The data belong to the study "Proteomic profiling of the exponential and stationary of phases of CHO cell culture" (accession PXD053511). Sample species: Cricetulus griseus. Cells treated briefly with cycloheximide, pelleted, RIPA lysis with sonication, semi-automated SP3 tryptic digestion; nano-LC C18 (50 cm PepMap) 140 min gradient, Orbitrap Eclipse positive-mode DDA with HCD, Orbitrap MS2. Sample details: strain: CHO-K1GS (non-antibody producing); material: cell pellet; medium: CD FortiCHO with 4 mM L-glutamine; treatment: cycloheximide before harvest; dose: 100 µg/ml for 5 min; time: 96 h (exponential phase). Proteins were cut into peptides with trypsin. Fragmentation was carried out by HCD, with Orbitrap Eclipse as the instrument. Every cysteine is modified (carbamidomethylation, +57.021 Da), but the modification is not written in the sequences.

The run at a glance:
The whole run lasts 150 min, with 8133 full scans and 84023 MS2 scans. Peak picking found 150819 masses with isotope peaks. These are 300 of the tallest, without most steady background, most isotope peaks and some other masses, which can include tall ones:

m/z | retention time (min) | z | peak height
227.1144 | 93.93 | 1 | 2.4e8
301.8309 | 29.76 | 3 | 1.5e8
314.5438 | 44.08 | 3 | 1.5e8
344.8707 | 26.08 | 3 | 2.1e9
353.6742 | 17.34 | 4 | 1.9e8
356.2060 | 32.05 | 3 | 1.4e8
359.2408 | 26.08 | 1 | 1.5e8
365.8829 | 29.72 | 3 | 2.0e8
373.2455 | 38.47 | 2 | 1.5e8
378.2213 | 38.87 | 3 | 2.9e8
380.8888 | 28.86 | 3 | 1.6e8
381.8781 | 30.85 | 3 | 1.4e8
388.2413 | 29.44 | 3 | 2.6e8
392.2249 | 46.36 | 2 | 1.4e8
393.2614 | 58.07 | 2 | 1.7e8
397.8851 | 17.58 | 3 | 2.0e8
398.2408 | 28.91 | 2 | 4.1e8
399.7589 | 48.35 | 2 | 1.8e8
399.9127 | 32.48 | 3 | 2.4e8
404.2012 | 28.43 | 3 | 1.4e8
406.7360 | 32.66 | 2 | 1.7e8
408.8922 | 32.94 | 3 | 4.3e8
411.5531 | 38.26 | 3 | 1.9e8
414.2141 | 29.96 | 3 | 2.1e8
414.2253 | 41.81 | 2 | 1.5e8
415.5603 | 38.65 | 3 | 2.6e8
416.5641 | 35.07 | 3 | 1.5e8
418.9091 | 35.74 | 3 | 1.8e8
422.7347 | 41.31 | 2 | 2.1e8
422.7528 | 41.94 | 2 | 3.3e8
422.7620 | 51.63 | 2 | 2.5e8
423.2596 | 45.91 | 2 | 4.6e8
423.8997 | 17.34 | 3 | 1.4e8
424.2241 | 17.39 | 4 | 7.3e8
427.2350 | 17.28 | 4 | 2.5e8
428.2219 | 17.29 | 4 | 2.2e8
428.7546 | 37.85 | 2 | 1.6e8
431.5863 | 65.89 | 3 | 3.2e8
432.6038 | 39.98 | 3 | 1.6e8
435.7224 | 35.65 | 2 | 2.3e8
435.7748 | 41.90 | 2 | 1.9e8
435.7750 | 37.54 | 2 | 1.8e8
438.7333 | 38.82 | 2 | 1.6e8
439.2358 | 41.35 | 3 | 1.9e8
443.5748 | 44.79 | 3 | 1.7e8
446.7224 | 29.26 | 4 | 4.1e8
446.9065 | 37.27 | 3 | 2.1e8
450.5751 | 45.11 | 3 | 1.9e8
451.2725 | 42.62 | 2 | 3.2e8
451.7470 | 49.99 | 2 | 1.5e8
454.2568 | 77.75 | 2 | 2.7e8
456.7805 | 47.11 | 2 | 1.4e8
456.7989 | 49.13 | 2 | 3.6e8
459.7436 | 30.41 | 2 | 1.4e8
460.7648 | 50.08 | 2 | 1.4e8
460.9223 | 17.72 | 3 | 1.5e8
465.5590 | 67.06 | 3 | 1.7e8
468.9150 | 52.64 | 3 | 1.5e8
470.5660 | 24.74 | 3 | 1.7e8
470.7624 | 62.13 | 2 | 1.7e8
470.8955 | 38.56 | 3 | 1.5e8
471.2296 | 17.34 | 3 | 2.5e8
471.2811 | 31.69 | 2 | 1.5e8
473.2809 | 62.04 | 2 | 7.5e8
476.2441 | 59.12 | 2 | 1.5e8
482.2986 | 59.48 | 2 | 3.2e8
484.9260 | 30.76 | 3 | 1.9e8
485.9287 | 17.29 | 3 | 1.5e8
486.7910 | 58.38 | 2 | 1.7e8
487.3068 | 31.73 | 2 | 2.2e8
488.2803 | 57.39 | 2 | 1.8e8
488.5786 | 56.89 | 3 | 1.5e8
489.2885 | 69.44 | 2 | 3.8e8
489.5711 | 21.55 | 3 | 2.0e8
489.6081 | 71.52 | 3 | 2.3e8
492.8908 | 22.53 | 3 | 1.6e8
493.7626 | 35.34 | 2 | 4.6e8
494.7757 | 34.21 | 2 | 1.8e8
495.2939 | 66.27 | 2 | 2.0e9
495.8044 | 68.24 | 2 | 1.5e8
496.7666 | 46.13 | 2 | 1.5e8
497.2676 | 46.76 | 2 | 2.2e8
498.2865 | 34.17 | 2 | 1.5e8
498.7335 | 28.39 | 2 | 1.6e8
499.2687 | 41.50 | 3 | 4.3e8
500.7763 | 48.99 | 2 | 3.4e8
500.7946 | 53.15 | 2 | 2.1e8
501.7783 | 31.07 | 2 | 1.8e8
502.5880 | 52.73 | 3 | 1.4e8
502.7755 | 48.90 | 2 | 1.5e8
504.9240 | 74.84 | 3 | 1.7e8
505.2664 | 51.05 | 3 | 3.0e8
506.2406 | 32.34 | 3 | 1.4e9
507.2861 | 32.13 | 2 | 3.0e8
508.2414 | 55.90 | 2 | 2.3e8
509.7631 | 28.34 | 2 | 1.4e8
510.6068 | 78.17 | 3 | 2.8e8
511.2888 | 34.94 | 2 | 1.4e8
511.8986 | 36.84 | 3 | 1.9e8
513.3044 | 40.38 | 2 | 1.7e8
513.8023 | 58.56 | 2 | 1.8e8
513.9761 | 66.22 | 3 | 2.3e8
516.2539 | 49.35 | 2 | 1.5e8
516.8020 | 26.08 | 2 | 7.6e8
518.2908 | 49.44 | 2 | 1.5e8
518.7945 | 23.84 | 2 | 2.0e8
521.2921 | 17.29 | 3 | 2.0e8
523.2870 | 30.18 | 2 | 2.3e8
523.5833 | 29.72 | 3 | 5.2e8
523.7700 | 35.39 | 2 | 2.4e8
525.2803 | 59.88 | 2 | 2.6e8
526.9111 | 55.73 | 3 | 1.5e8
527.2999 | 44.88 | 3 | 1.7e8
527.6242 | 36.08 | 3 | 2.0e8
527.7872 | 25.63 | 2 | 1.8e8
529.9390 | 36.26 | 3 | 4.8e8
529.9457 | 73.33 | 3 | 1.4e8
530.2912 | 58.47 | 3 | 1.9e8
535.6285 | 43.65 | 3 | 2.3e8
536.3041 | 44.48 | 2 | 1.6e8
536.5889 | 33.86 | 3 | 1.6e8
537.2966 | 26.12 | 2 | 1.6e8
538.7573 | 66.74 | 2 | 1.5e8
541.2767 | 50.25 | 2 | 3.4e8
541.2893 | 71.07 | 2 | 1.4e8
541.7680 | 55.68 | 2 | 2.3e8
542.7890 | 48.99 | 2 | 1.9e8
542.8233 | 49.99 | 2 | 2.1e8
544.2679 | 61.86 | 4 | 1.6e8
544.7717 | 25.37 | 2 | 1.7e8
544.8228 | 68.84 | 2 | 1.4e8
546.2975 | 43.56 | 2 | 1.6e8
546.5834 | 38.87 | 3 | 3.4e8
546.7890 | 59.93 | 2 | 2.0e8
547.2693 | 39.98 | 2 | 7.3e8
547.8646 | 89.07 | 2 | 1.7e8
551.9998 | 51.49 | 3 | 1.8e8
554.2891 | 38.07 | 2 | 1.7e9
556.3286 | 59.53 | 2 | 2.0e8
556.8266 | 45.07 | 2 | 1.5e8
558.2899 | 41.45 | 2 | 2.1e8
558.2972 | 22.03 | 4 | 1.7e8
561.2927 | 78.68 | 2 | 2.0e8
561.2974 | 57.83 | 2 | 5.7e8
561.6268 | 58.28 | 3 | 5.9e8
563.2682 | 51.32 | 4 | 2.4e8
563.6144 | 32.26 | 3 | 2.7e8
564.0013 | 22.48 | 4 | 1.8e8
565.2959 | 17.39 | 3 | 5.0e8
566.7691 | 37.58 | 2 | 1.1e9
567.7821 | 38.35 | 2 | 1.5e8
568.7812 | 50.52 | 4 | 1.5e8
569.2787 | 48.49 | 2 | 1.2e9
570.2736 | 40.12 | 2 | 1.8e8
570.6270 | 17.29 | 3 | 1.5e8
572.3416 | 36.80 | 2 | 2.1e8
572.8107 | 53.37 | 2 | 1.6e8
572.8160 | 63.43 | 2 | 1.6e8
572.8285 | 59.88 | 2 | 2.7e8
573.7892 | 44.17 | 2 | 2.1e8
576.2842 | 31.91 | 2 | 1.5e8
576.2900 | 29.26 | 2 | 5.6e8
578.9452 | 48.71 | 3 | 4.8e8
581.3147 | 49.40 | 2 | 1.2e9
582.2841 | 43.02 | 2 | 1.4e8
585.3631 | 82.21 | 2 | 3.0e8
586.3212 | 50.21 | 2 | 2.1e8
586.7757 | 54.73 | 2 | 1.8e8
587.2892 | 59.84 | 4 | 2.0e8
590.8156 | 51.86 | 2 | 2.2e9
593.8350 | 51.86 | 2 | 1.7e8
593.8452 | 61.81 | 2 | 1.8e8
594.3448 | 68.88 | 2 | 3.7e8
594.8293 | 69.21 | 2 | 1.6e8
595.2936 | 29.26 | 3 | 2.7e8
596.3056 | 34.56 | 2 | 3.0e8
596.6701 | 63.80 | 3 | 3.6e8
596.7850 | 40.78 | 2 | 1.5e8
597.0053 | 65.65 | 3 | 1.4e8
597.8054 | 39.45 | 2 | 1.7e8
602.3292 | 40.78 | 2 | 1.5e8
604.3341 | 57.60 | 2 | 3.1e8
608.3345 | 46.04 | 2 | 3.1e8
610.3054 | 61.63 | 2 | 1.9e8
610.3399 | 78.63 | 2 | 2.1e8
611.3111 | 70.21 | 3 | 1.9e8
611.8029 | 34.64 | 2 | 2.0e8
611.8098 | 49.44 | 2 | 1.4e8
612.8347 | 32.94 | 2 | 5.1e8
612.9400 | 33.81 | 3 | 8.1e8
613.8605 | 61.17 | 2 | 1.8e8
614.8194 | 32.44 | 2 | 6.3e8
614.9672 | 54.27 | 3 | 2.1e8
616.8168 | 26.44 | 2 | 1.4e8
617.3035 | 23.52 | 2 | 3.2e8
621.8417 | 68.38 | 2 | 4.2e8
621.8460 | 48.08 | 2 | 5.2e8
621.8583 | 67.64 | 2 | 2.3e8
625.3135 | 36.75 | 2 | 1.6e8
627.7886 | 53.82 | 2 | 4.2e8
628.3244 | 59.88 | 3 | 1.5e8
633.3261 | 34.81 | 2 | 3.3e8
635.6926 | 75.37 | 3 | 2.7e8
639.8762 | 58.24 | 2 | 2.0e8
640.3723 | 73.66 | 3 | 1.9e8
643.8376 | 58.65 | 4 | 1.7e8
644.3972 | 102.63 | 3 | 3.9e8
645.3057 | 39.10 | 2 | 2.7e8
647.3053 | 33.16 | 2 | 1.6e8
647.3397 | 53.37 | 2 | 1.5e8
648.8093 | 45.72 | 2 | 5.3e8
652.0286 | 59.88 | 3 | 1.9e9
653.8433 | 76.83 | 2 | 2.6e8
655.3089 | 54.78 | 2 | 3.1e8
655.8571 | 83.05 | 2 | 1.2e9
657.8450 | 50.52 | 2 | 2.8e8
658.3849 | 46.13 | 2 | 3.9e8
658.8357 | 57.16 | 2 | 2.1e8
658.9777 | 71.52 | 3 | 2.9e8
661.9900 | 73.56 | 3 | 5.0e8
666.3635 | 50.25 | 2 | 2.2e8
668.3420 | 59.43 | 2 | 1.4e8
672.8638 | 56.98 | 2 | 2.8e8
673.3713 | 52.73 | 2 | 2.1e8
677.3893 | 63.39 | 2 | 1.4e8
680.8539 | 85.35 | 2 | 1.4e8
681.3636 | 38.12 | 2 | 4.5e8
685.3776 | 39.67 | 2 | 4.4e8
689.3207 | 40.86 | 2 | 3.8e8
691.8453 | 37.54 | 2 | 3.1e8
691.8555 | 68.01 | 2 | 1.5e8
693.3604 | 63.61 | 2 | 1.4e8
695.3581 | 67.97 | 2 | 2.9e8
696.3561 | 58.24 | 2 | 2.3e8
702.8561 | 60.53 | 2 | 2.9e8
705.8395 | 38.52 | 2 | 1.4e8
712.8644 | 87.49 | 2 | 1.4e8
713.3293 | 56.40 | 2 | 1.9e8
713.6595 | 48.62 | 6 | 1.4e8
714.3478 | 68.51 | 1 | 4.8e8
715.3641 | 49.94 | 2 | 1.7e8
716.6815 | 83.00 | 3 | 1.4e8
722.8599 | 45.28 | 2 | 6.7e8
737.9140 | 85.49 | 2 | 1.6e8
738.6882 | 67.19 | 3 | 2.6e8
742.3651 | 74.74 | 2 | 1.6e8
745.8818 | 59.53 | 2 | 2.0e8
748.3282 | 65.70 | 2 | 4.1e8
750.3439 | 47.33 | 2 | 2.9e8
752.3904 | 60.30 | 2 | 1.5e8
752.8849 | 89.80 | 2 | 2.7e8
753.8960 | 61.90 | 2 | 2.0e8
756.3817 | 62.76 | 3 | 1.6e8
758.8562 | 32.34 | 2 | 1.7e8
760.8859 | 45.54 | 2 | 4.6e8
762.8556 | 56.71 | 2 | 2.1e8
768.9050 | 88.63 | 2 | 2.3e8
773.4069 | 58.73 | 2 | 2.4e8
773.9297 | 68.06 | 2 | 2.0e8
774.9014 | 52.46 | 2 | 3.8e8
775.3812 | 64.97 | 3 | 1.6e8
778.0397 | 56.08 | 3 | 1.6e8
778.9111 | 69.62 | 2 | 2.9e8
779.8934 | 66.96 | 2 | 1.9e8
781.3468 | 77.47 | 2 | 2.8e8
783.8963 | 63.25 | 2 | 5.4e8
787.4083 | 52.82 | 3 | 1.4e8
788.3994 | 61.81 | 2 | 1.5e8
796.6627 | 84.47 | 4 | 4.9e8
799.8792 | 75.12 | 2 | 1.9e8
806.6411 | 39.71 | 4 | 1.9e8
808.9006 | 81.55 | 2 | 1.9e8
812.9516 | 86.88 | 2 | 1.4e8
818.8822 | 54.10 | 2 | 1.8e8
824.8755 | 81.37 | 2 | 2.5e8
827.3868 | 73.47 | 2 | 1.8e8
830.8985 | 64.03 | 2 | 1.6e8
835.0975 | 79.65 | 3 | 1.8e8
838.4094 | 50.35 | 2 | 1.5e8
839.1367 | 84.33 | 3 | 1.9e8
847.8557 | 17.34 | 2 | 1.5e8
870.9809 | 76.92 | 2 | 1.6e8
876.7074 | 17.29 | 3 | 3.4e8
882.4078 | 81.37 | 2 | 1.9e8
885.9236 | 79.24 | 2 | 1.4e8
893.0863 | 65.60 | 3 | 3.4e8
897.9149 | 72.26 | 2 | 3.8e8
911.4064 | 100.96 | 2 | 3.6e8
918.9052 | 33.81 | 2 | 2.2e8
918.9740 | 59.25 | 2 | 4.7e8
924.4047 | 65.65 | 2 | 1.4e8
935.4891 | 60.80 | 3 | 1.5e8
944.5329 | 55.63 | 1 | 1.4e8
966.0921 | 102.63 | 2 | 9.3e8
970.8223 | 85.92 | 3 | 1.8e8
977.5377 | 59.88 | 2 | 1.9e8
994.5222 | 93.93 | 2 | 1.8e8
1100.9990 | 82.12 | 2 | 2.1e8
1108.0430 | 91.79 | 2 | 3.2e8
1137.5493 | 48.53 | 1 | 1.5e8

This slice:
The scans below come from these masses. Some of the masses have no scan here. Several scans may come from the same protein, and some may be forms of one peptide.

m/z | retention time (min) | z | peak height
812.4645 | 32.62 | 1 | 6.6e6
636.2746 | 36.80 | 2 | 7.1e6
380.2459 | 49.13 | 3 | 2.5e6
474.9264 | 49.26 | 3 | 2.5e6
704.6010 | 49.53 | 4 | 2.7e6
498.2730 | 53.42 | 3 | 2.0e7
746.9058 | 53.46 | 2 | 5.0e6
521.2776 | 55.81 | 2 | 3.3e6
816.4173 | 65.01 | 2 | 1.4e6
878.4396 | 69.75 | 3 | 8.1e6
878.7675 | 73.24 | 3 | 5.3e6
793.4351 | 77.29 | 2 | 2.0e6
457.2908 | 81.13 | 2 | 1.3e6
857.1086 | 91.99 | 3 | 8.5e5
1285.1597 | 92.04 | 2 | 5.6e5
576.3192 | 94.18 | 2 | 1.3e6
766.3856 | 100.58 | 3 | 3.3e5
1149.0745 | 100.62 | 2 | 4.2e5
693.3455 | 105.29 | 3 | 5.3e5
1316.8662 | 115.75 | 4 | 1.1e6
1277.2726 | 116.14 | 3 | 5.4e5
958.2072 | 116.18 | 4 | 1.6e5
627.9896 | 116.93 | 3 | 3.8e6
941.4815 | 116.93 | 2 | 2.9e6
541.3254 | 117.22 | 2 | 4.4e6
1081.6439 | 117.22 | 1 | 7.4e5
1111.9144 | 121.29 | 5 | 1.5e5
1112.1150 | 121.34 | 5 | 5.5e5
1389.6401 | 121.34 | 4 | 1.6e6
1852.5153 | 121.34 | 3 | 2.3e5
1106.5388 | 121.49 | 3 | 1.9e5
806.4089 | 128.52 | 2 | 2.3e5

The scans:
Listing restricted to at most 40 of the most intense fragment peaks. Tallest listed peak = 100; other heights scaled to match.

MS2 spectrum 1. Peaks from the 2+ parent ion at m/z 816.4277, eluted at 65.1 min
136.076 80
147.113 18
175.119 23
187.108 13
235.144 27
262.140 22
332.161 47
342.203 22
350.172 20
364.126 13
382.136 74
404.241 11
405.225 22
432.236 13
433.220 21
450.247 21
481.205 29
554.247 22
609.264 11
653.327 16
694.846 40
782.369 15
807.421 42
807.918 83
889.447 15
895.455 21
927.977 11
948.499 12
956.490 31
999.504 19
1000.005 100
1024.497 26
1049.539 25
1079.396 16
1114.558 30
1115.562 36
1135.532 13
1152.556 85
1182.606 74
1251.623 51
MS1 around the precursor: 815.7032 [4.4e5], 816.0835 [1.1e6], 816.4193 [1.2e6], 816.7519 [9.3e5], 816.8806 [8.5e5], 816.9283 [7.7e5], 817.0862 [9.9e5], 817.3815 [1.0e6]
Possible sequences: {"QLAHPFSLAIYEDK": 0.90}
Source protein: Low-density lipoprotein receptor (LDLR, P35950)
Peak identities:
807.918: p-NH3++
136.076: imm(Y)
1182.606: y10
332.161: int(PFS)
807.421: p-H2O++
554.247: y4
262.140: y2
433.220: b4-NH3
450.247: b4
147.113: y1
432.236: b4-H2O
948.499: b9-NH3

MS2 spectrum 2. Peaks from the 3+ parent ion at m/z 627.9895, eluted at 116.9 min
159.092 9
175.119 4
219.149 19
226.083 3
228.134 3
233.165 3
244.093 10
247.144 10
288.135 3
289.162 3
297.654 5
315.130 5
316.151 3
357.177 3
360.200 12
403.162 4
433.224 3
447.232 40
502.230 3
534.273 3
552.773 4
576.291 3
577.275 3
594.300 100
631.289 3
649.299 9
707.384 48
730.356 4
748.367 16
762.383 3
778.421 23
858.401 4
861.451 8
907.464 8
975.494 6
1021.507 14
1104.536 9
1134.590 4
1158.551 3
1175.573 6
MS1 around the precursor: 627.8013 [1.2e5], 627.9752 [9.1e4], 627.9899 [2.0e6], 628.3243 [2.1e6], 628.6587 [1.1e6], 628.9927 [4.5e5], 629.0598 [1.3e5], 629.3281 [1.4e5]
Possible sequences: {"VFWTDVINEAIFSANR": 0.99}
Source protein: Low-density lipoprotein receptor (LDLR, P35950)
Peak identities:
594.300: y5
707.384: y6
447.232: y4
778.421: y7
219.149: a2
748.367: b6
1021.507: y9
360.200: y3
244.093: int(NE)
247.144: b2
649.299: b5
1104.536: b9
159.092: imm(W)
907.464: y8
861.451: b7
1175.573: b10
975.494: b8
297.654: y5++
315.130: int(NEA)
403.162: int(WTD)
1134.590: y10
175.119: y1
730.356: b6-H2O
289.162: y2
502.230: int(WTDV)
228.134: int(IN)
316.151: int(TDV)
226.083: int(NE-H2O)
631.289: b5-H2O
576.291: y5-H2O
577.275: y5-NH3
357.177: int(INE)
1158.551: b10-NH3
433.224: b3
534.273: b4
288.135: int(WT)

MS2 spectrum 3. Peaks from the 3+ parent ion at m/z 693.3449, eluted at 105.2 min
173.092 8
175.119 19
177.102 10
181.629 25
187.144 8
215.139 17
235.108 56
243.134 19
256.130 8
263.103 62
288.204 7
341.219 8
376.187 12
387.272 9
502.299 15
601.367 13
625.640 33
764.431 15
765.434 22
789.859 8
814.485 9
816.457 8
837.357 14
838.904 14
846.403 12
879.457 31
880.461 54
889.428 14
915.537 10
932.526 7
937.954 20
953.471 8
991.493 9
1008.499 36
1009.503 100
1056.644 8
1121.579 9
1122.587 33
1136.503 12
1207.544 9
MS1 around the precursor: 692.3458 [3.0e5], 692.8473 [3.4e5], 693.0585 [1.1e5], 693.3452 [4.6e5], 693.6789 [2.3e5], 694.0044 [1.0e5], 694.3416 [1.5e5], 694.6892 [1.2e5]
Possible sequences: {"TATIIEELADALTYCHEK": 0.90}
Source protein: non-specific serine/threonine protein kinase (Aurkc, A0A9J7GK55)
Peak identities:
837.357: y6
1136.503: y9
846.403: y14++
1207.544: y10
256.130: b3-H2O
173.092: b2
953.471: y16++
789.859: y13++
Further peaks fit a co-eluting peptide: DFIEDYVDVLR, charge 2, m/z 692.34; its peaks: y1 175.119, b2 263.103, y2 288.204, b3 376.187, y3 387.272, y4 502.299, y5 601.367, y6 764.431, y7 879.457, y8 1008.499, y9 1121.579

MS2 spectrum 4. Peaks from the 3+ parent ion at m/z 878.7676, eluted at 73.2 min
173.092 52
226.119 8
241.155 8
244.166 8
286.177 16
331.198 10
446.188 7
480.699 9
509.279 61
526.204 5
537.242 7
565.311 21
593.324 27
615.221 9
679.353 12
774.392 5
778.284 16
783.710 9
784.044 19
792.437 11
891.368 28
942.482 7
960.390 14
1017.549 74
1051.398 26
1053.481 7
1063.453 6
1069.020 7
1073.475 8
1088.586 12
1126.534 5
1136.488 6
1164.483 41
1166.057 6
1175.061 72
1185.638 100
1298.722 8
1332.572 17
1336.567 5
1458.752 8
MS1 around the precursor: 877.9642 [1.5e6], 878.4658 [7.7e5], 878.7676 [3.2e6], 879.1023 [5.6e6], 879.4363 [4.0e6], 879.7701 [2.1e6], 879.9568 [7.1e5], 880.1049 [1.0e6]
Possible sequences: {"TALPN[+0.9840]GGCQYLCLPAPQINPHSPK": 0.98}
Source protein: Low-density lipoprotein receptor (LDLR, P35950)
Peak identities:
1185.638: y11
1017.549: y9
1175.061: y21++
509.279: y9++
173.092: b2
593.324: y11++
565.311: y5
784.044: y21+++ isotope
286.177: b3
679.353: y6
1088.586: y10
792.437: y7
331.198: y3
783.710: y21+++
615.221: int(PN[+0.9840]GGCQ)
1458.752: y13
1298.722: y12
244.166: y2
226.119: y4-NH3++
1069.020: y19++
1063.453: b10
1166.057: y21-H2O++
1336.567: b12
1126.534: y20++

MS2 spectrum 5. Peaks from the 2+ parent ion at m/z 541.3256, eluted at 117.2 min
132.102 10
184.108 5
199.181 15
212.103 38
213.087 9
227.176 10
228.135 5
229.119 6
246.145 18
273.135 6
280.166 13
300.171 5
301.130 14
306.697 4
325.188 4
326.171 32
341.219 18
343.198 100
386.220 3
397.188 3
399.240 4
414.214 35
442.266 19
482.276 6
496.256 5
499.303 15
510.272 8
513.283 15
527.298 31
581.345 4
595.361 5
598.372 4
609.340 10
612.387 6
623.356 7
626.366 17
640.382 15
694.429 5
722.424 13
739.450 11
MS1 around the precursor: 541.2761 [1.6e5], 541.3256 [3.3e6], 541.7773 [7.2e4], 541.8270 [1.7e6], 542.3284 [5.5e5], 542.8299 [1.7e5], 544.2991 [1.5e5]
Possible sequences: {"ILNWIVPNL": 0.99}
Source protein: Mitochondrial carnitine/acylcarnitine carrier protein (Slc25a20, G3IB81)
Peak identities:
343.198: y3
212.103: int(PN)
414.214: int(LNW)
326.171: y3-NH3
527.298: b4
442.266: y4
341.219: b3
246.145: y2
640.382: b5
513.283: int(NWIV)
499.303: a4
199.181: a2
301.130: int(NW)
722.424: b6-NH3
739.450: b6
227.176: b2
132.102: y1
510.272: b4-NH3
623.356: b5-NH3
612.387: a5
229.119: y2-NH3
273.135: int(NW-CO)
184.108: int(PN-CO)
300.171: int(WI)
228.135: y2-H2O
399.240: int(WIV)
325.188: y3-H2O

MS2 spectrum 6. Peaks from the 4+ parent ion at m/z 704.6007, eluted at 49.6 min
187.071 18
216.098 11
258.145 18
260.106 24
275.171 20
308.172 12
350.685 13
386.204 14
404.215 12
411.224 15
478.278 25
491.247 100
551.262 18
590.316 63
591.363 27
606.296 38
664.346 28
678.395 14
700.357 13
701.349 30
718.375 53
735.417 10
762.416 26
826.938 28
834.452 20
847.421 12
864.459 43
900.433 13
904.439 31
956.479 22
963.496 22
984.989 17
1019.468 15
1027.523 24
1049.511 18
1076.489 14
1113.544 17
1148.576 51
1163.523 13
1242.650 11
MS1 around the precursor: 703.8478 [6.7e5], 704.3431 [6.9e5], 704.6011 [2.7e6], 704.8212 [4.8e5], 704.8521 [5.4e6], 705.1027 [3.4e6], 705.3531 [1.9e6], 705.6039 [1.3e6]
Possible sequences: {"LGHGLLSGEYSKPALESGDGEQVSEQK": 0.99}
Source protein: Ubiquitin carboxyl-terminal hydrolase (Usp5, A0A8C2QCW6)
Peak identities:
491.247: y4
590.316: y5
718.375: y6
864.459: b9
904.439: y8
701.349: y6-NH3
826.938: b16++
591.363: b6
762.416: b15++
478.278: b5
1027.523: b10
956.479: b19++
275.171: y2
1049.511: b21++
187.071: int(GE)
258.145: y2-NH3
1113.544: b22++
984.989: b20++
1019.468: y9
411.224: int(PALE)
678.395: b7
386.204: y3-H2O
1076.489: y10
1163.523: y11
350.685: y6-H2O++
847.421: y7
308.172: b3
404.215: y3
1242.650: b12
735.417: b8
Further peaks fit a co-eluting peptide: MQGQEAVLAMSSR, charge 2, m/z 704.34; its peaks: b2 260.106, y5 551.262, y6 664.346, y8 834.452, y9 963.496, y11 1148.576

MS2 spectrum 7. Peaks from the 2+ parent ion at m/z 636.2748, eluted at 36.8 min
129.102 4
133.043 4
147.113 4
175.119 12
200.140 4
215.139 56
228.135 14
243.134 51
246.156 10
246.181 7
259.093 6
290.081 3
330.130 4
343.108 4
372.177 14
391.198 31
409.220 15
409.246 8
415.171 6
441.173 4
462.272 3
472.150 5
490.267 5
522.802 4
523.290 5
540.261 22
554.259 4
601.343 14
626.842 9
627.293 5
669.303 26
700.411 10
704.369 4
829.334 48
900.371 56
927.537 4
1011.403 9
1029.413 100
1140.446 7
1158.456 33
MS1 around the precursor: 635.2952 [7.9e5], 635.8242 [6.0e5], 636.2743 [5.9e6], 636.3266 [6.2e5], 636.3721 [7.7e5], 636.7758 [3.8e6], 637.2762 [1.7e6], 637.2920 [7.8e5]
Possible sequences: {"IEEACEMYAR": 0.99}
Source protein: Alpha-soluble NSF attachment protein isoform X2 (Napa, A0A8C2LIB4)
Peak identities:
1029.413: y8
215.139: a2
900.371: y7
243.134: b2
829.334: y6
1158.456: y9
669.303: y5
540.261: y4
409.220: y3
372.177: b3
175.119: y1
246.156: y2
1011.403: y8-H2O
1140.446: y9-H2O
259.093: int(EE)
415.171: y6++
330.130: int(EEA)
133.043: imm(C(cam))
290.081: int(CE)

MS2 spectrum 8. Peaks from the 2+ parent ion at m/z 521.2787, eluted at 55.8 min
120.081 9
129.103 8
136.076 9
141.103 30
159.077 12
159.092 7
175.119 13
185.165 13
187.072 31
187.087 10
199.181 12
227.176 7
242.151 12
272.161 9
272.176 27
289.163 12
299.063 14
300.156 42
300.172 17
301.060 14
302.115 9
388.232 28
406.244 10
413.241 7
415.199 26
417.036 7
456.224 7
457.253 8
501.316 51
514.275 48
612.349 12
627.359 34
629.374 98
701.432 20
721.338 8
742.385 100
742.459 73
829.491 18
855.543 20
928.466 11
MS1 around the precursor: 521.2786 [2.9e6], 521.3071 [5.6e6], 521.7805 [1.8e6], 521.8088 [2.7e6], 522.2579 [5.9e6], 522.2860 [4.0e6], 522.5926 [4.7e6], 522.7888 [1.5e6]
Possible sequences: {"IWDIGGQPR": 0.50, "LWDIGGQPR": 0.50}
These differ only by I and L, which have the same mass.
Source protein: ADP-ribosylation factor-like protein 8B (I79_004655, G3H346)
Peak identities (best match):
742.385: y7
514.275: y5
627.359: y6
415.199: b3
300.172: b2
175.119: y1
928.466: y8
457.253: y4
456.224: y8-NH3++
159.092: imm(W)

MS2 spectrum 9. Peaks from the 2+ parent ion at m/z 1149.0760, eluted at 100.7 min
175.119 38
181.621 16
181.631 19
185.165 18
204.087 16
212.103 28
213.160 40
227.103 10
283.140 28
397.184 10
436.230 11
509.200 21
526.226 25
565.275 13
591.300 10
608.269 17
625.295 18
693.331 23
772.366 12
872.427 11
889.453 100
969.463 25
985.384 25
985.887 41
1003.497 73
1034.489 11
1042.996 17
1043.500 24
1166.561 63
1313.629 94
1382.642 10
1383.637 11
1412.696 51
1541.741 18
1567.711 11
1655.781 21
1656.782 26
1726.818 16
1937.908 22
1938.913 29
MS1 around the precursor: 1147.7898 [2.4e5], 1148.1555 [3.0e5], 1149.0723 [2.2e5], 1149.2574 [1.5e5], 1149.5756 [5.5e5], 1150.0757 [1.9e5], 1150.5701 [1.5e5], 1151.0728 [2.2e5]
Possible sequences: {"IVFPNANEVFYNPVQEFNR": 0.99}
Source protein: tRNA (guanine(26)-N(2))-dimethyltransferase (H671_3g9520, A0A061IFK6)
Peak identities:
889.453: y7
1313.629: y10
1003.497: y8
1166.561: y9
1412.696: y11
213.160: b2
175.119: y1
1938.913: y16 isotope
212.103: int(PN)
283.140: int(PNA)
1656.782: y13 isotope
969.463: y16++
526.226: int(PNANE)
1043.500: y17++ isotope
693.331: y5
1937.908: y16
1655.781: y13
625.295: int(PNANEV)
1541.741: y12
185.165: a2
1042.996: y17++
1726.818: y14
565.275: y4
872.427: y7-NH3
436.230: y3
1034.489: y17-NH3++
397.184: int(PNAN)

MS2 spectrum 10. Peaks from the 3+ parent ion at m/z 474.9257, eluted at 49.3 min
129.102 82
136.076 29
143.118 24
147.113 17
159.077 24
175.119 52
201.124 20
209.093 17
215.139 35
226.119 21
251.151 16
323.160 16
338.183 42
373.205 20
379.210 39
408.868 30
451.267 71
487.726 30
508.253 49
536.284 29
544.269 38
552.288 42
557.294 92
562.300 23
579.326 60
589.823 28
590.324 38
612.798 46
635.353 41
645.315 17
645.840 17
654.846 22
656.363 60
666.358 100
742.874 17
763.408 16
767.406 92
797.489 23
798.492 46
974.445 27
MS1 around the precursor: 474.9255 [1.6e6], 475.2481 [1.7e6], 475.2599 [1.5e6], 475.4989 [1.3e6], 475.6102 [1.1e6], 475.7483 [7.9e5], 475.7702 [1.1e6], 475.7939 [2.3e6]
Possible sequences: {"KDLEAVTSQLYR": 0.99}
Source protein: Coiled-coil domain-containing protein 167 (Ccdc167, A0A8C2MQH7)
Peak identities:
666.358: y5
767.406: y6
557.294: b5
451.267: y3
656.363: b6
579.326: y4
175.119: y1
338.183: y2
379.210: b7++
590.324: y10++
136.076: imm(Y)
562.300: y4-NH3
226.119: b2-H2O
201.124: int(VT)

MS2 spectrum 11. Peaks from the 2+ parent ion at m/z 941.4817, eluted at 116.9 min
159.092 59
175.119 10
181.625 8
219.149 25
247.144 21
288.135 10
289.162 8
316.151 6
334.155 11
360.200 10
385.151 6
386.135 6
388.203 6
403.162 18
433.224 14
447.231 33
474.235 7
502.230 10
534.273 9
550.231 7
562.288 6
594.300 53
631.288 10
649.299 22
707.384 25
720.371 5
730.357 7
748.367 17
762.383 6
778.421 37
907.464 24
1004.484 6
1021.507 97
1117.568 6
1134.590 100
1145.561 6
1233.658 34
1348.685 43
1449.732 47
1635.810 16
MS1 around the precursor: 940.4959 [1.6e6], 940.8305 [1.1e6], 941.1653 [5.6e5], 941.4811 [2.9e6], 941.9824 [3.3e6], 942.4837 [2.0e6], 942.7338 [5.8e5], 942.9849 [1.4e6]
The same neutral mass as scan 2, at another charge and at about the same time. Recurring here: that scan's y3, y4, y5, y6, y7, y8, y9 and y10.
Possible sequences: {"VFWTDVINEAIFSANR": 0.99}
Source protein: Low-density lipoprotein receptor (LDLR, P35950)
Peak identities:
1134.590: y10
1021.507: y9
159.092: imm(W)
594.300: y5
1449.732: y13
1348.685: y12
778.421: y7
1233.658: y11
447.231: y4
219.149: a2
707.384: y6
907.464: y8
649.299: b5
247.144: b2
403.162: int(WTD)
748.367: b6
1635.810: y14
433.224: b3
334.155: int(FW)
360.200: y3
175.119: y1
502.230: int(WTDV)
631.288: b5-H2O
288.135: int(WT)
534.273: b4
289.162: y2
550.231: int(FWTD)
730.357: b6-H2O
316.151: int(TDV)
1004.484: y9-NH3
1117.568: y10-NH3
385.151: int(WTD-H2O)
720.371: a6

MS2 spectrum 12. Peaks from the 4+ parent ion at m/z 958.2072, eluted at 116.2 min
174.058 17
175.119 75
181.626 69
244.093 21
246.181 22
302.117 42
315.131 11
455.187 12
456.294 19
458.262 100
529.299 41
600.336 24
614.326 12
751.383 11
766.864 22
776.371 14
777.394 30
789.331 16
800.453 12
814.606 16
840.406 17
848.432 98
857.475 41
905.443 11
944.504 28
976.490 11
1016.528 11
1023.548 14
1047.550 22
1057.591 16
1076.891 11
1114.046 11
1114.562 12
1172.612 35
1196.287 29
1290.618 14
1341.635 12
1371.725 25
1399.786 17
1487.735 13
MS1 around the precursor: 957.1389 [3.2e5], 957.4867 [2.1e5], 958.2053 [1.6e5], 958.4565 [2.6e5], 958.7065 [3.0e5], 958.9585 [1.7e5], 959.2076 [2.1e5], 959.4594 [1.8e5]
Possible sequences: {"[+42.0106]-MQPPGPPPAYAPANGDFTFVSSADAEDLSGSIAAPDVK": 0.90}
Source protein: Protein YIPF (Yipf4, A0A8C2QI82)
Peak identities:
458.262: y4
302.117: b2
857.475: y9
529.299: y5
1172.612: y12
944.504: y10
600.336: y6
246.181: y2
174.058: b1
1057.591: y11
1487.735: y15
455.187: int(PANGD)
800.453: y8
1114.046: y22++

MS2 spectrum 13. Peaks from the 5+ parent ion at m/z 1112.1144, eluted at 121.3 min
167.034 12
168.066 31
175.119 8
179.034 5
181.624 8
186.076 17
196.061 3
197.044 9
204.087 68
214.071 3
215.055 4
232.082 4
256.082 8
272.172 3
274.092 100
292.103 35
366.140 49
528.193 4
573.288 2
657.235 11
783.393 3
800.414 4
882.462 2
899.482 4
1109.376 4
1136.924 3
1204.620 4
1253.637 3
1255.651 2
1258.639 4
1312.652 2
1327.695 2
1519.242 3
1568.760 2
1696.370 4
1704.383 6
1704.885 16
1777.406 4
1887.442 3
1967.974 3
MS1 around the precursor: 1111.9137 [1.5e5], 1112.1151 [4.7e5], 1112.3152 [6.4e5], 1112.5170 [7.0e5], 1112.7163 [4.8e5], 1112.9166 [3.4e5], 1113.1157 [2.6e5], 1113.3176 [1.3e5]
Possible sequences: no peptide assigned

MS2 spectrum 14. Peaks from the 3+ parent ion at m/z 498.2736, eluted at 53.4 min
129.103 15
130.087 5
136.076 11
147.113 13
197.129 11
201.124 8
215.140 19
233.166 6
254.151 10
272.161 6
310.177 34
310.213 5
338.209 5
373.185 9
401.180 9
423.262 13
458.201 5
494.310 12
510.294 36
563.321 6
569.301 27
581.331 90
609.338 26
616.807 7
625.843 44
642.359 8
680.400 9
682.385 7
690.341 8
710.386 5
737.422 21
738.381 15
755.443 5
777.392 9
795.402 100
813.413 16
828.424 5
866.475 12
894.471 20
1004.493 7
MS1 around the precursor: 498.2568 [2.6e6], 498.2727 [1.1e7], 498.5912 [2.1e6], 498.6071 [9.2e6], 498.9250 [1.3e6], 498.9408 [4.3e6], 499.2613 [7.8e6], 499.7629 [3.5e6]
Possible sequences: {"ELIRDEGVASLYK": 0.99}
Source protein: Mitochondrial carnitine/acylcarnitine carrier protein (Slc25a20, G3IB81)
Peak identities:
795.402: b7-H2O
581.331: y5
625.843: y11++
510.294: y4
310.177: y2
569.301: y10++
609.338: b5-H2O
737.422: y7
894.471: b8-H2O
215.140: a2
813.413: b7
129.103: y1-H2O
738.381: b6-H2O
423.262: y3
147.113: y1
494.310: b4-H2O
136.076: imm(Y)
254.151: int(ASL-H2O)
401.180: int(RDE)
680.400: y6
201.124: int(SL)
682.385: y12++
563.321: y5-H2O
272.161: int(ASL)
130.087: y1-NH3
458.201: int(RDEG)
338.209: b3-H2O

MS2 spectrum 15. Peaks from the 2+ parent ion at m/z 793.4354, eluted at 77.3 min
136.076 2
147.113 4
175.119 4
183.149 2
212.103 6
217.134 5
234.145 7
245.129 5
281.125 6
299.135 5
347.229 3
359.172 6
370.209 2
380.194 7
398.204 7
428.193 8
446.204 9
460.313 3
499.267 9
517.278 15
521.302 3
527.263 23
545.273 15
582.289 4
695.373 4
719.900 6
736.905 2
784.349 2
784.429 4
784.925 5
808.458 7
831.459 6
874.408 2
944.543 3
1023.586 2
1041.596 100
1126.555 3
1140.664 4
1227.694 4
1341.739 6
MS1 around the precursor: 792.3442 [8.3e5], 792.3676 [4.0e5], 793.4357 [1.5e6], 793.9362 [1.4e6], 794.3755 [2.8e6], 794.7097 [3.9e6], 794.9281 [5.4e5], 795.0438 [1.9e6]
Possible sequences: {"FPNSVPLGAQDLISK": 0.99}
Source protein: non-specific serine/threonine protein kinase (Aurkc, A0A9J7GK55)
Peak identities:
1041.596: y10
527.263: b5-H2O
517.278: a5
545.273: b5
446.204: b4
428.193: b4-H2O
234.145: y2
398.204: int(PNSV)
212.103: int(PN)
281.125: int(PNS-H2O)
831.459: y8
1341.739: y13
719.900: y14++
359.172: b3
245.129: b2
784.925: p-NH3++
299.135: int(PNS)
217.134: a2
1140.664: y11
1227.694: y12
582.289: int(PLGAQD)
147.113: y1
784.429: p-H2O++
521.302: y10++
1126.555: b11
460.313: y4
347.229: y3
944.543: y9
370.209: int(LGAQ)
1023.586: y10-H2O

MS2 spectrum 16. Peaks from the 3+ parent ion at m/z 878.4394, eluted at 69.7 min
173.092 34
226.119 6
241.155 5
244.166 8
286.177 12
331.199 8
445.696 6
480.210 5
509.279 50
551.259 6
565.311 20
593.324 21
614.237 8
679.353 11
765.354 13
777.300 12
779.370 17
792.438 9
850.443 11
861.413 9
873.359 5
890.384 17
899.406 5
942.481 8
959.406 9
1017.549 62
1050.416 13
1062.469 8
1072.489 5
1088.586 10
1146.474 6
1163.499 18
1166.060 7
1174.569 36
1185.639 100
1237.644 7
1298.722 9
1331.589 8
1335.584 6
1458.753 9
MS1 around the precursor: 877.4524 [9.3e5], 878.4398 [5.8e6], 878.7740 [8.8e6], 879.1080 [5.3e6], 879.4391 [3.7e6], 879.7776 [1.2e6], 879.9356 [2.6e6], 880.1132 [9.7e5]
Compared with scan 4, this peptide measures about 0.98 Da lighter. Recurring here: scan 4's y7, y9, y9++, y10, y11, y11++, y12 and y13. Moved by the same mass, divided by the ion's charge: that scan's b10 to 1062.469, b12 to 1335.584, y21++ to 1174.569.
Possible sequences: {"TALPNGGCQYLCLPAPQINPHSPK": 0.99}
Source protein: Low-density lipoprotein receptor (LDLR, P35950)
Peak identities:
1185.639: y11
1017.549: y9
509.279: y9++
1174.569: y21++
173.092: b2
593.324: y11++
565.311: y5
286.177: b3
679.353: y6
1088.586: y10
1458.753: y13
792.438: y7
1298.722: y12
614.237: int(PNGGCQ)
331.199: y3
244.166: y2
1062.469: b10
1166.060: y21-NH3++
226.119: y4-NH3++
1335.584: b12
899.406: b9

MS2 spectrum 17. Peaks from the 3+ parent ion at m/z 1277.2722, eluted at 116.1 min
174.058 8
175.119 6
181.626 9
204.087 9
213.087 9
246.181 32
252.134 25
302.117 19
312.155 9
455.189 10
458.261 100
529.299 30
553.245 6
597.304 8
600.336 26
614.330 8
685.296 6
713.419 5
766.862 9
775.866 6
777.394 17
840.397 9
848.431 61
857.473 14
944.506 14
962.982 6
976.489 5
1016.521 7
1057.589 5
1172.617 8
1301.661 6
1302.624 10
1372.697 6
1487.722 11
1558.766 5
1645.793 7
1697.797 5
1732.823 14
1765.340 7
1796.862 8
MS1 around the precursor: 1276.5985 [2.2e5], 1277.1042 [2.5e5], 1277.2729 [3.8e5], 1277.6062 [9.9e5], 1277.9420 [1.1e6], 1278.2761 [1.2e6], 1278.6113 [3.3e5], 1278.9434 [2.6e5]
The same neutral mass as scan 12, in a different charge state and at about the same time. The peaks in common include scan 12's y4, y5, y6, y9, y10, y11, y12 and y15.
Possible sequences: {"[+42.0106]-MQPPGPPPAYAPANGDFTFVSSADAEDLSGSIAAPDVK": 0.90}
Source protein: Protein YIPF (Yipf4, A0A8C2QI82)
Peak identities:
458.261: y4
246.181: y2
529.299: y5
600.336: y6
252.134: int(PPG)
302.117: b2
857.473: y9
944.506: y10
1732.823: y18
1487.722: y15
455.189: int(PANGD)
312.155: int(PDV)
213.087: int(PD)
1172.617: y12
597.304: int(PPPAYA)
174.058: b1
1645.793: y17
1301.661: y13
1372.697: y14
553.245: b5
713.419: y7
1558.766: y16
1057.589: y11

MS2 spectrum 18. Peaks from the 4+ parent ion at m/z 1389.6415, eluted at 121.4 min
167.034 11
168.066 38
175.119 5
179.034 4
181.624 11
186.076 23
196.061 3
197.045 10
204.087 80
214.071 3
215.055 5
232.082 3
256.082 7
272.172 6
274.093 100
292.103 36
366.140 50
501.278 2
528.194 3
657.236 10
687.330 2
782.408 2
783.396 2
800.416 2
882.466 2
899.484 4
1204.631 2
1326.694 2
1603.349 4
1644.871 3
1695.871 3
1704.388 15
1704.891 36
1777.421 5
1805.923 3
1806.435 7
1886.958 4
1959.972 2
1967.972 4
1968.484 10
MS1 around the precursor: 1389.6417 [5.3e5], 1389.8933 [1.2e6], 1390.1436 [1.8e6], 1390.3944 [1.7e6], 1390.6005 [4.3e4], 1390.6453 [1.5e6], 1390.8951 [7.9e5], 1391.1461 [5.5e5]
Possible sequences: {"LTGSDVNLVAENLLSPEDIVLFHN[+2350.8304]ITQPR": 0.90}
Source protein: Low-density lipoprotein receptor (LDLR, P35950)
Peak identities:
274.093: oxonium NeuAc-H2O
204.087: oxonium HexNAc
366.140: oxonium HexHexNAc
168.066: oxonium HexNAc-2H2O
292.103: oxonium NeuAc
1704.891: Y1++ isotope
186.076: oxonium HexNAc-H2O
1704.388: Y1++
657.236: oxonium HexHexNAcNeuAc
1968.484: Y4++ isotope
1806.435: Y2++ isotope
272.172: y2
175.119: y1
1777.421: Y1+Fuc++
899.484: b9
1886.958: Y3++
1967.972: Y4++
528.194: oxonium Hex2HexNAc
1805.923: Y2++
687.330: b7
1326.694: b13
800.416: b8
783.396: b8-NH3
501.278: y4
782.408: b8-H2O

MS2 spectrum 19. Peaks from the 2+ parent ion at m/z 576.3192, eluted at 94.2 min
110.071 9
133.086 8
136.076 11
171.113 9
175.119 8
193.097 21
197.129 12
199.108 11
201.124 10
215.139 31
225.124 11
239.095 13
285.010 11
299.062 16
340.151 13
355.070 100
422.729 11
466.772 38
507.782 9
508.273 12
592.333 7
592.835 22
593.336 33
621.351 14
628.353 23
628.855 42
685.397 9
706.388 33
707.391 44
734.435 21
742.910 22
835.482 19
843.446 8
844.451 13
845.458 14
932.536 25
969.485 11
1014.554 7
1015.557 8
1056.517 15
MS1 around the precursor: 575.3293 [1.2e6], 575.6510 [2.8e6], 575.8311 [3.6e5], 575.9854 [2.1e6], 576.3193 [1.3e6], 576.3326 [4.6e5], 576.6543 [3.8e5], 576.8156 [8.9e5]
Possible sequences: no confident match

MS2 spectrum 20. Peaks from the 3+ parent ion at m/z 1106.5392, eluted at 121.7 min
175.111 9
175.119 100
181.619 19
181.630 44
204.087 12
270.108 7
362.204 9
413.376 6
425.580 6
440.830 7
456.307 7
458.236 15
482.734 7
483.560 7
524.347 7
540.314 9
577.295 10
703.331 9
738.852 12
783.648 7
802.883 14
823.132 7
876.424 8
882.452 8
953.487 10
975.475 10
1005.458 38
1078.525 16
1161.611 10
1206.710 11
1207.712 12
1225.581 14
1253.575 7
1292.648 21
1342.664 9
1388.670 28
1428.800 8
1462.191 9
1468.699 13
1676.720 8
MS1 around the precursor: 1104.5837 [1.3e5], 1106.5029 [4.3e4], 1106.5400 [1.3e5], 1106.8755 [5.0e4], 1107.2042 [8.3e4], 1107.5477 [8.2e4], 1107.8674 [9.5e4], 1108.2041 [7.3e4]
Possible sequences: {"SPEDTLNYPQLFAAGMLSGVFTTGIM[+15.9949]TPGER selected as M+1": 0.60, "none of these": 0.40}
Source protein: Mitochondrial carnitine/acylcarnitine carrier protein (Slc25a20, G3IB81), if the peptide is right
Peak identities:
175.119: y1
1078.525: y10
458.236: y4
1225.581: y11
1468.699: y14
876.424: y8

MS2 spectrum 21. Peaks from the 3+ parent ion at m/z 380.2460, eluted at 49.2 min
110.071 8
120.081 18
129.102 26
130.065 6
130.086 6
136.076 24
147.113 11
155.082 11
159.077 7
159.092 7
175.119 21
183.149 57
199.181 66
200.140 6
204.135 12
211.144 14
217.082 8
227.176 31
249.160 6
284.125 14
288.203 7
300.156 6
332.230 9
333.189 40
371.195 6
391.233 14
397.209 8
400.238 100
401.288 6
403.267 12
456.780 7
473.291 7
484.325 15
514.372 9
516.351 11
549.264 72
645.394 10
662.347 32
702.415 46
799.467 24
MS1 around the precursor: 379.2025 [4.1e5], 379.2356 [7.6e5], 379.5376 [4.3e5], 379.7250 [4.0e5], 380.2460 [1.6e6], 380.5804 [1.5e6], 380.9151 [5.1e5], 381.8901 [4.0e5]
Possible sequences: {"LIIGRPRWK": 0.60, "none of these": 0.40}
Source protein: NADPH oxidase 4 (H671_3g9188, A0A061IEB3), if the peptide is right
Peak identities:
400.238: y6++
199.181: a2
333.189: y2
227.176: b2
129.102: y1-H2O
799.467: y6
147.113: y1
159.092: imm(W)
456.780: y7++
130.086: y1-NH3

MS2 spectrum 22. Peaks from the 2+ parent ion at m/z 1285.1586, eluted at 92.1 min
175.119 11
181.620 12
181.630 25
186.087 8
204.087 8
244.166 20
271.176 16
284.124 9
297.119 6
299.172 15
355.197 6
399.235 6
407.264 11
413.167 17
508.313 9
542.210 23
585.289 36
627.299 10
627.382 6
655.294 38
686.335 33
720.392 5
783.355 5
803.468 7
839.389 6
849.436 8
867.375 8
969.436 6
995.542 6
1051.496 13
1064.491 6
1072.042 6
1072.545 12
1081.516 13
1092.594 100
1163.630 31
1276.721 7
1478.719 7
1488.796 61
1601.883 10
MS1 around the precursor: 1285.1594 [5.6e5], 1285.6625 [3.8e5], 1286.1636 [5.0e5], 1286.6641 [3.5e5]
Possible sequences: {"GAGLQPGEEELPDIAPPLVTPDEPK": 0.99}
Source protein: Ubiquitin carboxyl-terminal hydrolase (Usp5, A0A8C2QCW6)
Peak identities:
1092.594: y10
1488.796: y14
655.294: int(PGEEEL)
585.289: y5
686.335: y6
1163.630: y11
542.210: int(PGEEE)
244.166: y2
413.167: int(PGEE)
271.176: a4
299.172: b4
1081.516: b11
1072.545: y20++ isotope
407.264: int(PPLV)
1601.883: y15
284.124: int(PGE)
508.313: int(PPLVT)
186.087: b3
1276.721: y12
995.542: y9
1072.042: y20++
839.389: b9
1064.491: b11-NH3
355.197: y3-H2O

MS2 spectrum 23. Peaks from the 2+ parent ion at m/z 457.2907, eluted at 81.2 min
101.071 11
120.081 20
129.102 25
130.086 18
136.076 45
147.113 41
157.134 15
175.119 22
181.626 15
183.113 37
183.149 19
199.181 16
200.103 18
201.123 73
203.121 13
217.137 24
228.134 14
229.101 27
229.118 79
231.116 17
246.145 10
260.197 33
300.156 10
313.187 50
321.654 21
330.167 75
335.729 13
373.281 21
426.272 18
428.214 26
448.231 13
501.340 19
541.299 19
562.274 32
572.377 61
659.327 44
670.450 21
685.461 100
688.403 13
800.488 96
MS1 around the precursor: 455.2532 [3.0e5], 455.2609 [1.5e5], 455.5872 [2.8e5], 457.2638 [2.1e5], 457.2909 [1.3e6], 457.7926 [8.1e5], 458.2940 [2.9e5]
Possible sequences: {"LDLAQILK": 0.99}
Source protein: non-specific serine/threonine protein kinase (Aurkc, A0A9J7GK55)
Peak identities:
685.461: y6
800.488: y7
229.118: b2
201.123: a2
572.377: y5
313.187: int(LAQ)
147.113: y1
260.197: y2
428.214: int(DLAQ)
129.102: y1-H2O
373.281: y3
501.340: y4
541.299: b5
426.272: int(LAQI)
200.103: int(AQ)
130.086: y1-NH3
101.071: imm(Q)
300.156: int(DLA)

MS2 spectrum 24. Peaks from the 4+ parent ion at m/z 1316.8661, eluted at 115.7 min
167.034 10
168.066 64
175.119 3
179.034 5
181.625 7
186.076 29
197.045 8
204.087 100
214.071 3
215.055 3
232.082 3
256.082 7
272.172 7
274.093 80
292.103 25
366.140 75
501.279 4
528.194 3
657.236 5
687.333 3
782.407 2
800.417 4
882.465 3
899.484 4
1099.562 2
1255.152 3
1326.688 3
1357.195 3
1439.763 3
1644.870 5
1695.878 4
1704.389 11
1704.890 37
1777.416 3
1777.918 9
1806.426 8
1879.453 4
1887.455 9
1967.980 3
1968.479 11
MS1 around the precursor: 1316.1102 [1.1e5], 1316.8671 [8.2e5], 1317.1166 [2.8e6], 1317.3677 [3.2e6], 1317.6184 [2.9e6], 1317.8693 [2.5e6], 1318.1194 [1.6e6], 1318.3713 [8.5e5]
Possible sequences: {"LTGSDVNLVAENLLSPEDIVLFHN[+2059.7349]ITQPR": 0.90}
Source protein: Low-density lipoprotein receptor (LDLR, P35950)
Peak identities:
204.087: oxonium HexNAc
274.093: oxonium NeuAc-H2O
366.140: oxonium HexHexNAc
168.066: oxonium HexNAc-2H2O
1704.890: Y1++ isotope
186.076: oxonium HexNAc-H2O
292.103: oxonium NeuAc
1704.389: Y1++
1968.479: Y4++ isotope
1777.918: Y1+Fuc++ isotope
272.172: y2
657.236: oxonium HexHexNAcNeuAc
800.417: b8
501.279: y4
899.484: b9
1967.980: Y4++
687.333: b7
1777.416: Y1+Fuc++
1439.763: b14
175.119: y1
528.194: oxonium Hex2HexNAc
882.465: b9-NH3
1326.688: b13
1099.562: b11
782.407: b8-H2O

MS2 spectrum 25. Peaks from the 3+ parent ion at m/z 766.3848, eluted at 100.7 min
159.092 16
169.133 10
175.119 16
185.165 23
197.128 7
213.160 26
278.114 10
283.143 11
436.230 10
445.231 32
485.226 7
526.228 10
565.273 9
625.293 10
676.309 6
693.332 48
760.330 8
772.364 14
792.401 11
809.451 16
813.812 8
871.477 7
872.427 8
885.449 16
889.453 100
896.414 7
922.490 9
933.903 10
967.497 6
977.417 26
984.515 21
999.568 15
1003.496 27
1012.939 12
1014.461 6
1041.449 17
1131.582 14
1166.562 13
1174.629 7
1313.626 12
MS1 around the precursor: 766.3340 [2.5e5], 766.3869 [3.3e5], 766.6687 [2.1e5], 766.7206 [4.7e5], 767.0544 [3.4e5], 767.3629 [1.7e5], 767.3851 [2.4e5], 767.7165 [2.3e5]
Same neutral mass as scan 9, in a different charge state and at about the same time. Shared peaks include scan 9's y1, y3, y4, y5, y7, y8, y9 and y10.
Possible sequences: {"IVFPNANEVFYNPVQEFNR": 0.99}
Source protein: tRNA (guanine(26)-N(2))-dimethyltransferase (H671_3g9520, A0A061IFK6)
Peak identities:
889.453: y7
693.332: y5
445.231: y7++
1003.496: y8
213.160: b2
185.165: a2
984.515: b9
175.119: y1
885.449: b8
1131.582: b10
1166.562: y9
1313.626: y10
283.143: y4++
792.401: y6
526.228: int(PNANE)
169.133: int(PV-CO)
625.293: int(PNANEV)
436.230: y3
278.114: int(YN)
565.273: y4
872.427: y7-NH3
197.128: int(PV)
676.309: y5-NH3
967.497: b9-NH3

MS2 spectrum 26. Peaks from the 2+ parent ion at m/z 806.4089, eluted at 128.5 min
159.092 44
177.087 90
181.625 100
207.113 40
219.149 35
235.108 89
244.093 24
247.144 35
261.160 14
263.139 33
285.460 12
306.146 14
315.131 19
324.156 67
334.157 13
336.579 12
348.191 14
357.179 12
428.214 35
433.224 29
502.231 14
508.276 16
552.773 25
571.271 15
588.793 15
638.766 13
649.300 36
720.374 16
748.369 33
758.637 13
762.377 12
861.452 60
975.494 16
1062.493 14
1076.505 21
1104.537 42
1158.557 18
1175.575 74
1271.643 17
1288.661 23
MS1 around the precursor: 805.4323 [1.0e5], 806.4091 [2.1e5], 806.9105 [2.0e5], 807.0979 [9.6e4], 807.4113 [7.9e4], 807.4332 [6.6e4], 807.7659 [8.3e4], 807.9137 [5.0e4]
Relative to scan 2, the neutral mass is about 270.14 Da lighter. The peaks in common include that scan's b2, b3, b5, b6, b7, b8, b9 and b10. Moved by the same mass: scan 2's y4 to 177.087 (y2 here), y5 to 324.156 (y3 here), y7 to 508.276 (y5 here).
Possible sequences: {"VFWTDVINEAIFSA": 0.99}
Source protein: Low-density lipoprotein receptor (LDLR, P35950)
Peak identities:
177.087: y2
235.108: int(FS)
1175.575: b10
324.156: y3
861.452: b7
159.092: imm(W)
1104.537: b9
207.113: int(FS-CO)
649.300: b5
247.144: b2
428.214: int(INEA)
219.149: a2
748.369: b6
433.224: b3
244.093: int(NE)
1288.661: b11
315.131: int(NEA)
1158.557: b10-NH3
1271.643: b11-NH3
508.276: y5
720.374: a6
975.494: b8
261.160: int(IF)
348.191: int(IFS)
306.146: y3-H2O
502.231: int(WTDV)
334.157: int(FW)
357.179: int(INE)

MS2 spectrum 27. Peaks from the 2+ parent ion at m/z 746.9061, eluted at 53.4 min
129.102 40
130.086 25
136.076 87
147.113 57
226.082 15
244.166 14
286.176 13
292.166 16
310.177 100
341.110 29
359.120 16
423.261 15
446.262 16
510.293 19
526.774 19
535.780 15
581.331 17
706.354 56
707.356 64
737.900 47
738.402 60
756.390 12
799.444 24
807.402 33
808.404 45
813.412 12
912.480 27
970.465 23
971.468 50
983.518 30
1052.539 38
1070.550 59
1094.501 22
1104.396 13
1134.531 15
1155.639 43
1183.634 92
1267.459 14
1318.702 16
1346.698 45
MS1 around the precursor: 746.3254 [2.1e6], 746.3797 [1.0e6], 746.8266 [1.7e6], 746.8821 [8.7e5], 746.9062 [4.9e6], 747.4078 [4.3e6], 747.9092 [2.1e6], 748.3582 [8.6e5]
Same neutral mass as scan 14, at another charge and at about the same time. The peaks in common include that scan's b7, y1, y2, y3, y4 and y5.
Possible sequences: {"ELIRDEGVASLYK": 0.99}
Source protein: Mitochondrial carnitine/acylcarnitine carrier protein (Slc25a20, G3IB81)
Peak identities:
310.177: y2
1183.634: b11
136.076: imm(Y)
738.402: p-H2O++ isotope
1070.550: b10
147.113: y1
737.900: p-H2O++
1346.698: b12
1155.639: a11
129.102: y1-H2O
1052.539: b10-H2O
983.518: b9
912.480: b8
130.086: y1-NH3
526.774: b10-H2O++
510.293: y4
581.331: y5
1318.702: a12
292.166: y2-H2O
423.261: y3
535.780: b10++
756.390: b6
813.412: b7
Further peaks fit a co-eluting peptide: ENDYYTPTGEFR, charge 2, m/z 746.33; its peaks: b3 359.120, y6 706.354, y7 807.402, y8 970.465

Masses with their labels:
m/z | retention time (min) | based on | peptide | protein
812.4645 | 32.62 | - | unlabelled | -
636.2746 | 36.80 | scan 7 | IEEACEMYAR | Napa
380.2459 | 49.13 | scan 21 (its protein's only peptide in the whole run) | LIIGRPRWK (uncertain) | NADPH oxidase 4 (A0A061IEB3), if the peptide is right (rests on one peptide)
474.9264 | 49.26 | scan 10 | KDLEAVTSQLYR | Ccdc167
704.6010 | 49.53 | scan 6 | LGHGLLSGEYSKPALESGDGEQVSEQK | Usp5
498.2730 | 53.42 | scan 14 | ELIRDEGVASLYK | Slc25a20
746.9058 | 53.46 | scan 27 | ELIRDEGVASLYK | Slc25a20
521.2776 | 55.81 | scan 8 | IWDIGGQPR (I or L uncertain) | ADP-ribosylation factor-like protein 8B (G3H346)
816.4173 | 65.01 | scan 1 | QLAHPFSLAIYEDK | LDLR
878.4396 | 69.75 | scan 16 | TALPNGGCQYLCLPAPQINPHSPK | LDLR
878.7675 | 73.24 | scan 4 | TALPN[+0.9840]GGCQYLCLPAPQINPHSPK | LDLR
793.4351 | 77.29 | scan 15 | FPNSVPLGAQDLISK | Aurkc
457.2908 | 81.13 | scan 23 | LDLAQILK | Aurkc
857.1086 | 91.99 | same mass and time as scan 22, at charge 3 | GAGLQPGEEELPDIAPPLVTPDEPK | Usp5
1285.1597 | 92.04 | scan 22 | GAGLQPGEEELPDIAPPLVTPDEPK | Usp5
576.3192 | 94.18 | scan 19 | unlabelled | -
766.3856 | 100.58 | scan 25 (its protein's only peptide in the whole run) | IVFPNANEVFYNPVQEFNR | tRNA (guanine(26)-N(2))-dimethyltransferase (A0A061IFK6) (rests on one peptide)
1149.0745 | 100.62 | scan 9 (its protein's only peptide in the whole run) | IVFPNANEVFYNPVQEFNR | tRNA (guanine(26)-N(2))-dimethyltransferase (A0A061IFK6) (rests on one peptide)
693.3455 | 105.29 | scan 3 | TATIIEELADALTYCHEK | Aurkc
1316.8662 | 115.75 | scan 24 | LTGSDVNLVAENLLSPEDIVLFHN[+2059.7349]ITQPR | LDLR
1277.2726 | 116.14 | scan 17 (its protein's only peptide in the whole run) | [+42.0106]-MQPPGPPPAYAPANGDFTFVSSADAEDLSGSIAAPDVK | Yipf4 (rests on one peptide)
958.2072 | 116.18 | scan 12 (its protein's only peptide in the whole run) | [+42.0106]-MQPPGPPPAYAPANGDFTFVSSADAEDLSGSIAAPDVK | Yipf4 (rests on one peptide)
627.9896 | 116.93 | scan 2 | VFWTDVINEAIFSANR | LDLR
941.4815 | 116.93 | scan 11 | VFWTDVINEAIFSANR | LDLR
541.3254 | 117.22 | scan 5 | ILNWIVPNL | Slc25a20
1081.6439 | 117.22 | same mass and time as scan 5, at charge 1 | ILNWIVPNL | Slc25a20
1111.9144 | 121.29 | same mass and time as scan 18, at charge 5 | LTGSDVNLVAENLLSPEDIVLFHN[+2350.8304]ITQPR | LDLR
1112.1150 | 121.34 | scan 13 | unlabelled | -
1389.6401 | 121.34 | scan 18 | LTGSDVNLVAENLLSPEDIVLFHN[+2350.8304]ITQPR | LDLR
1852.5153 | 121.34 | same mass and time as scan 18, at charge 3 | LTGSDVNLVAENLLSPEDIVLFHN[+2350.8304]ITQPR | LDLR
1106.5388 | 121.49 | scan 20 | SPEDTLNYPQLFAAGMLSGVFTTGIM[+15.9949]TPGER selected as M+1 (uncertain) | Slc25a20, if the peptide is right
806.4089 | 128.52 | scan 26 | VFWTDVINEAIFSA | LDLR

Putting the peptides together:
- Scans 1, 2, 4, 11, 16, 18, 24 and 26: 5 peptides of Low-density lipoprotein receptor (LDLR, P35950). These scans cover residues 604-662 and 670-693 of its 862 residues.
- Scans 3, 15 and 23: 3 peptides of non-specific serine/threonine protein kinase (Aurkc, A0A9J7GK55). These scans cover residues 116-133, 231-245 and 255-262 of its 282 residues.
- Scans 5, 14 and 27: 2 peptides of Mitochondrial carnitine/acylcarnitine carrier protein (Slc25a20, G3IB81). These scans cover residues 255-267 and 293-301 of its 301 residues. Scan 20 may belong here too.
- Scans 6 and 22: 2 peptides of Ubiquitin carboxyl-terminal hydrolase (Usp5, A0A8C2QCW6). These scans cover residues 380-406 and 604-628 of its 858 residues.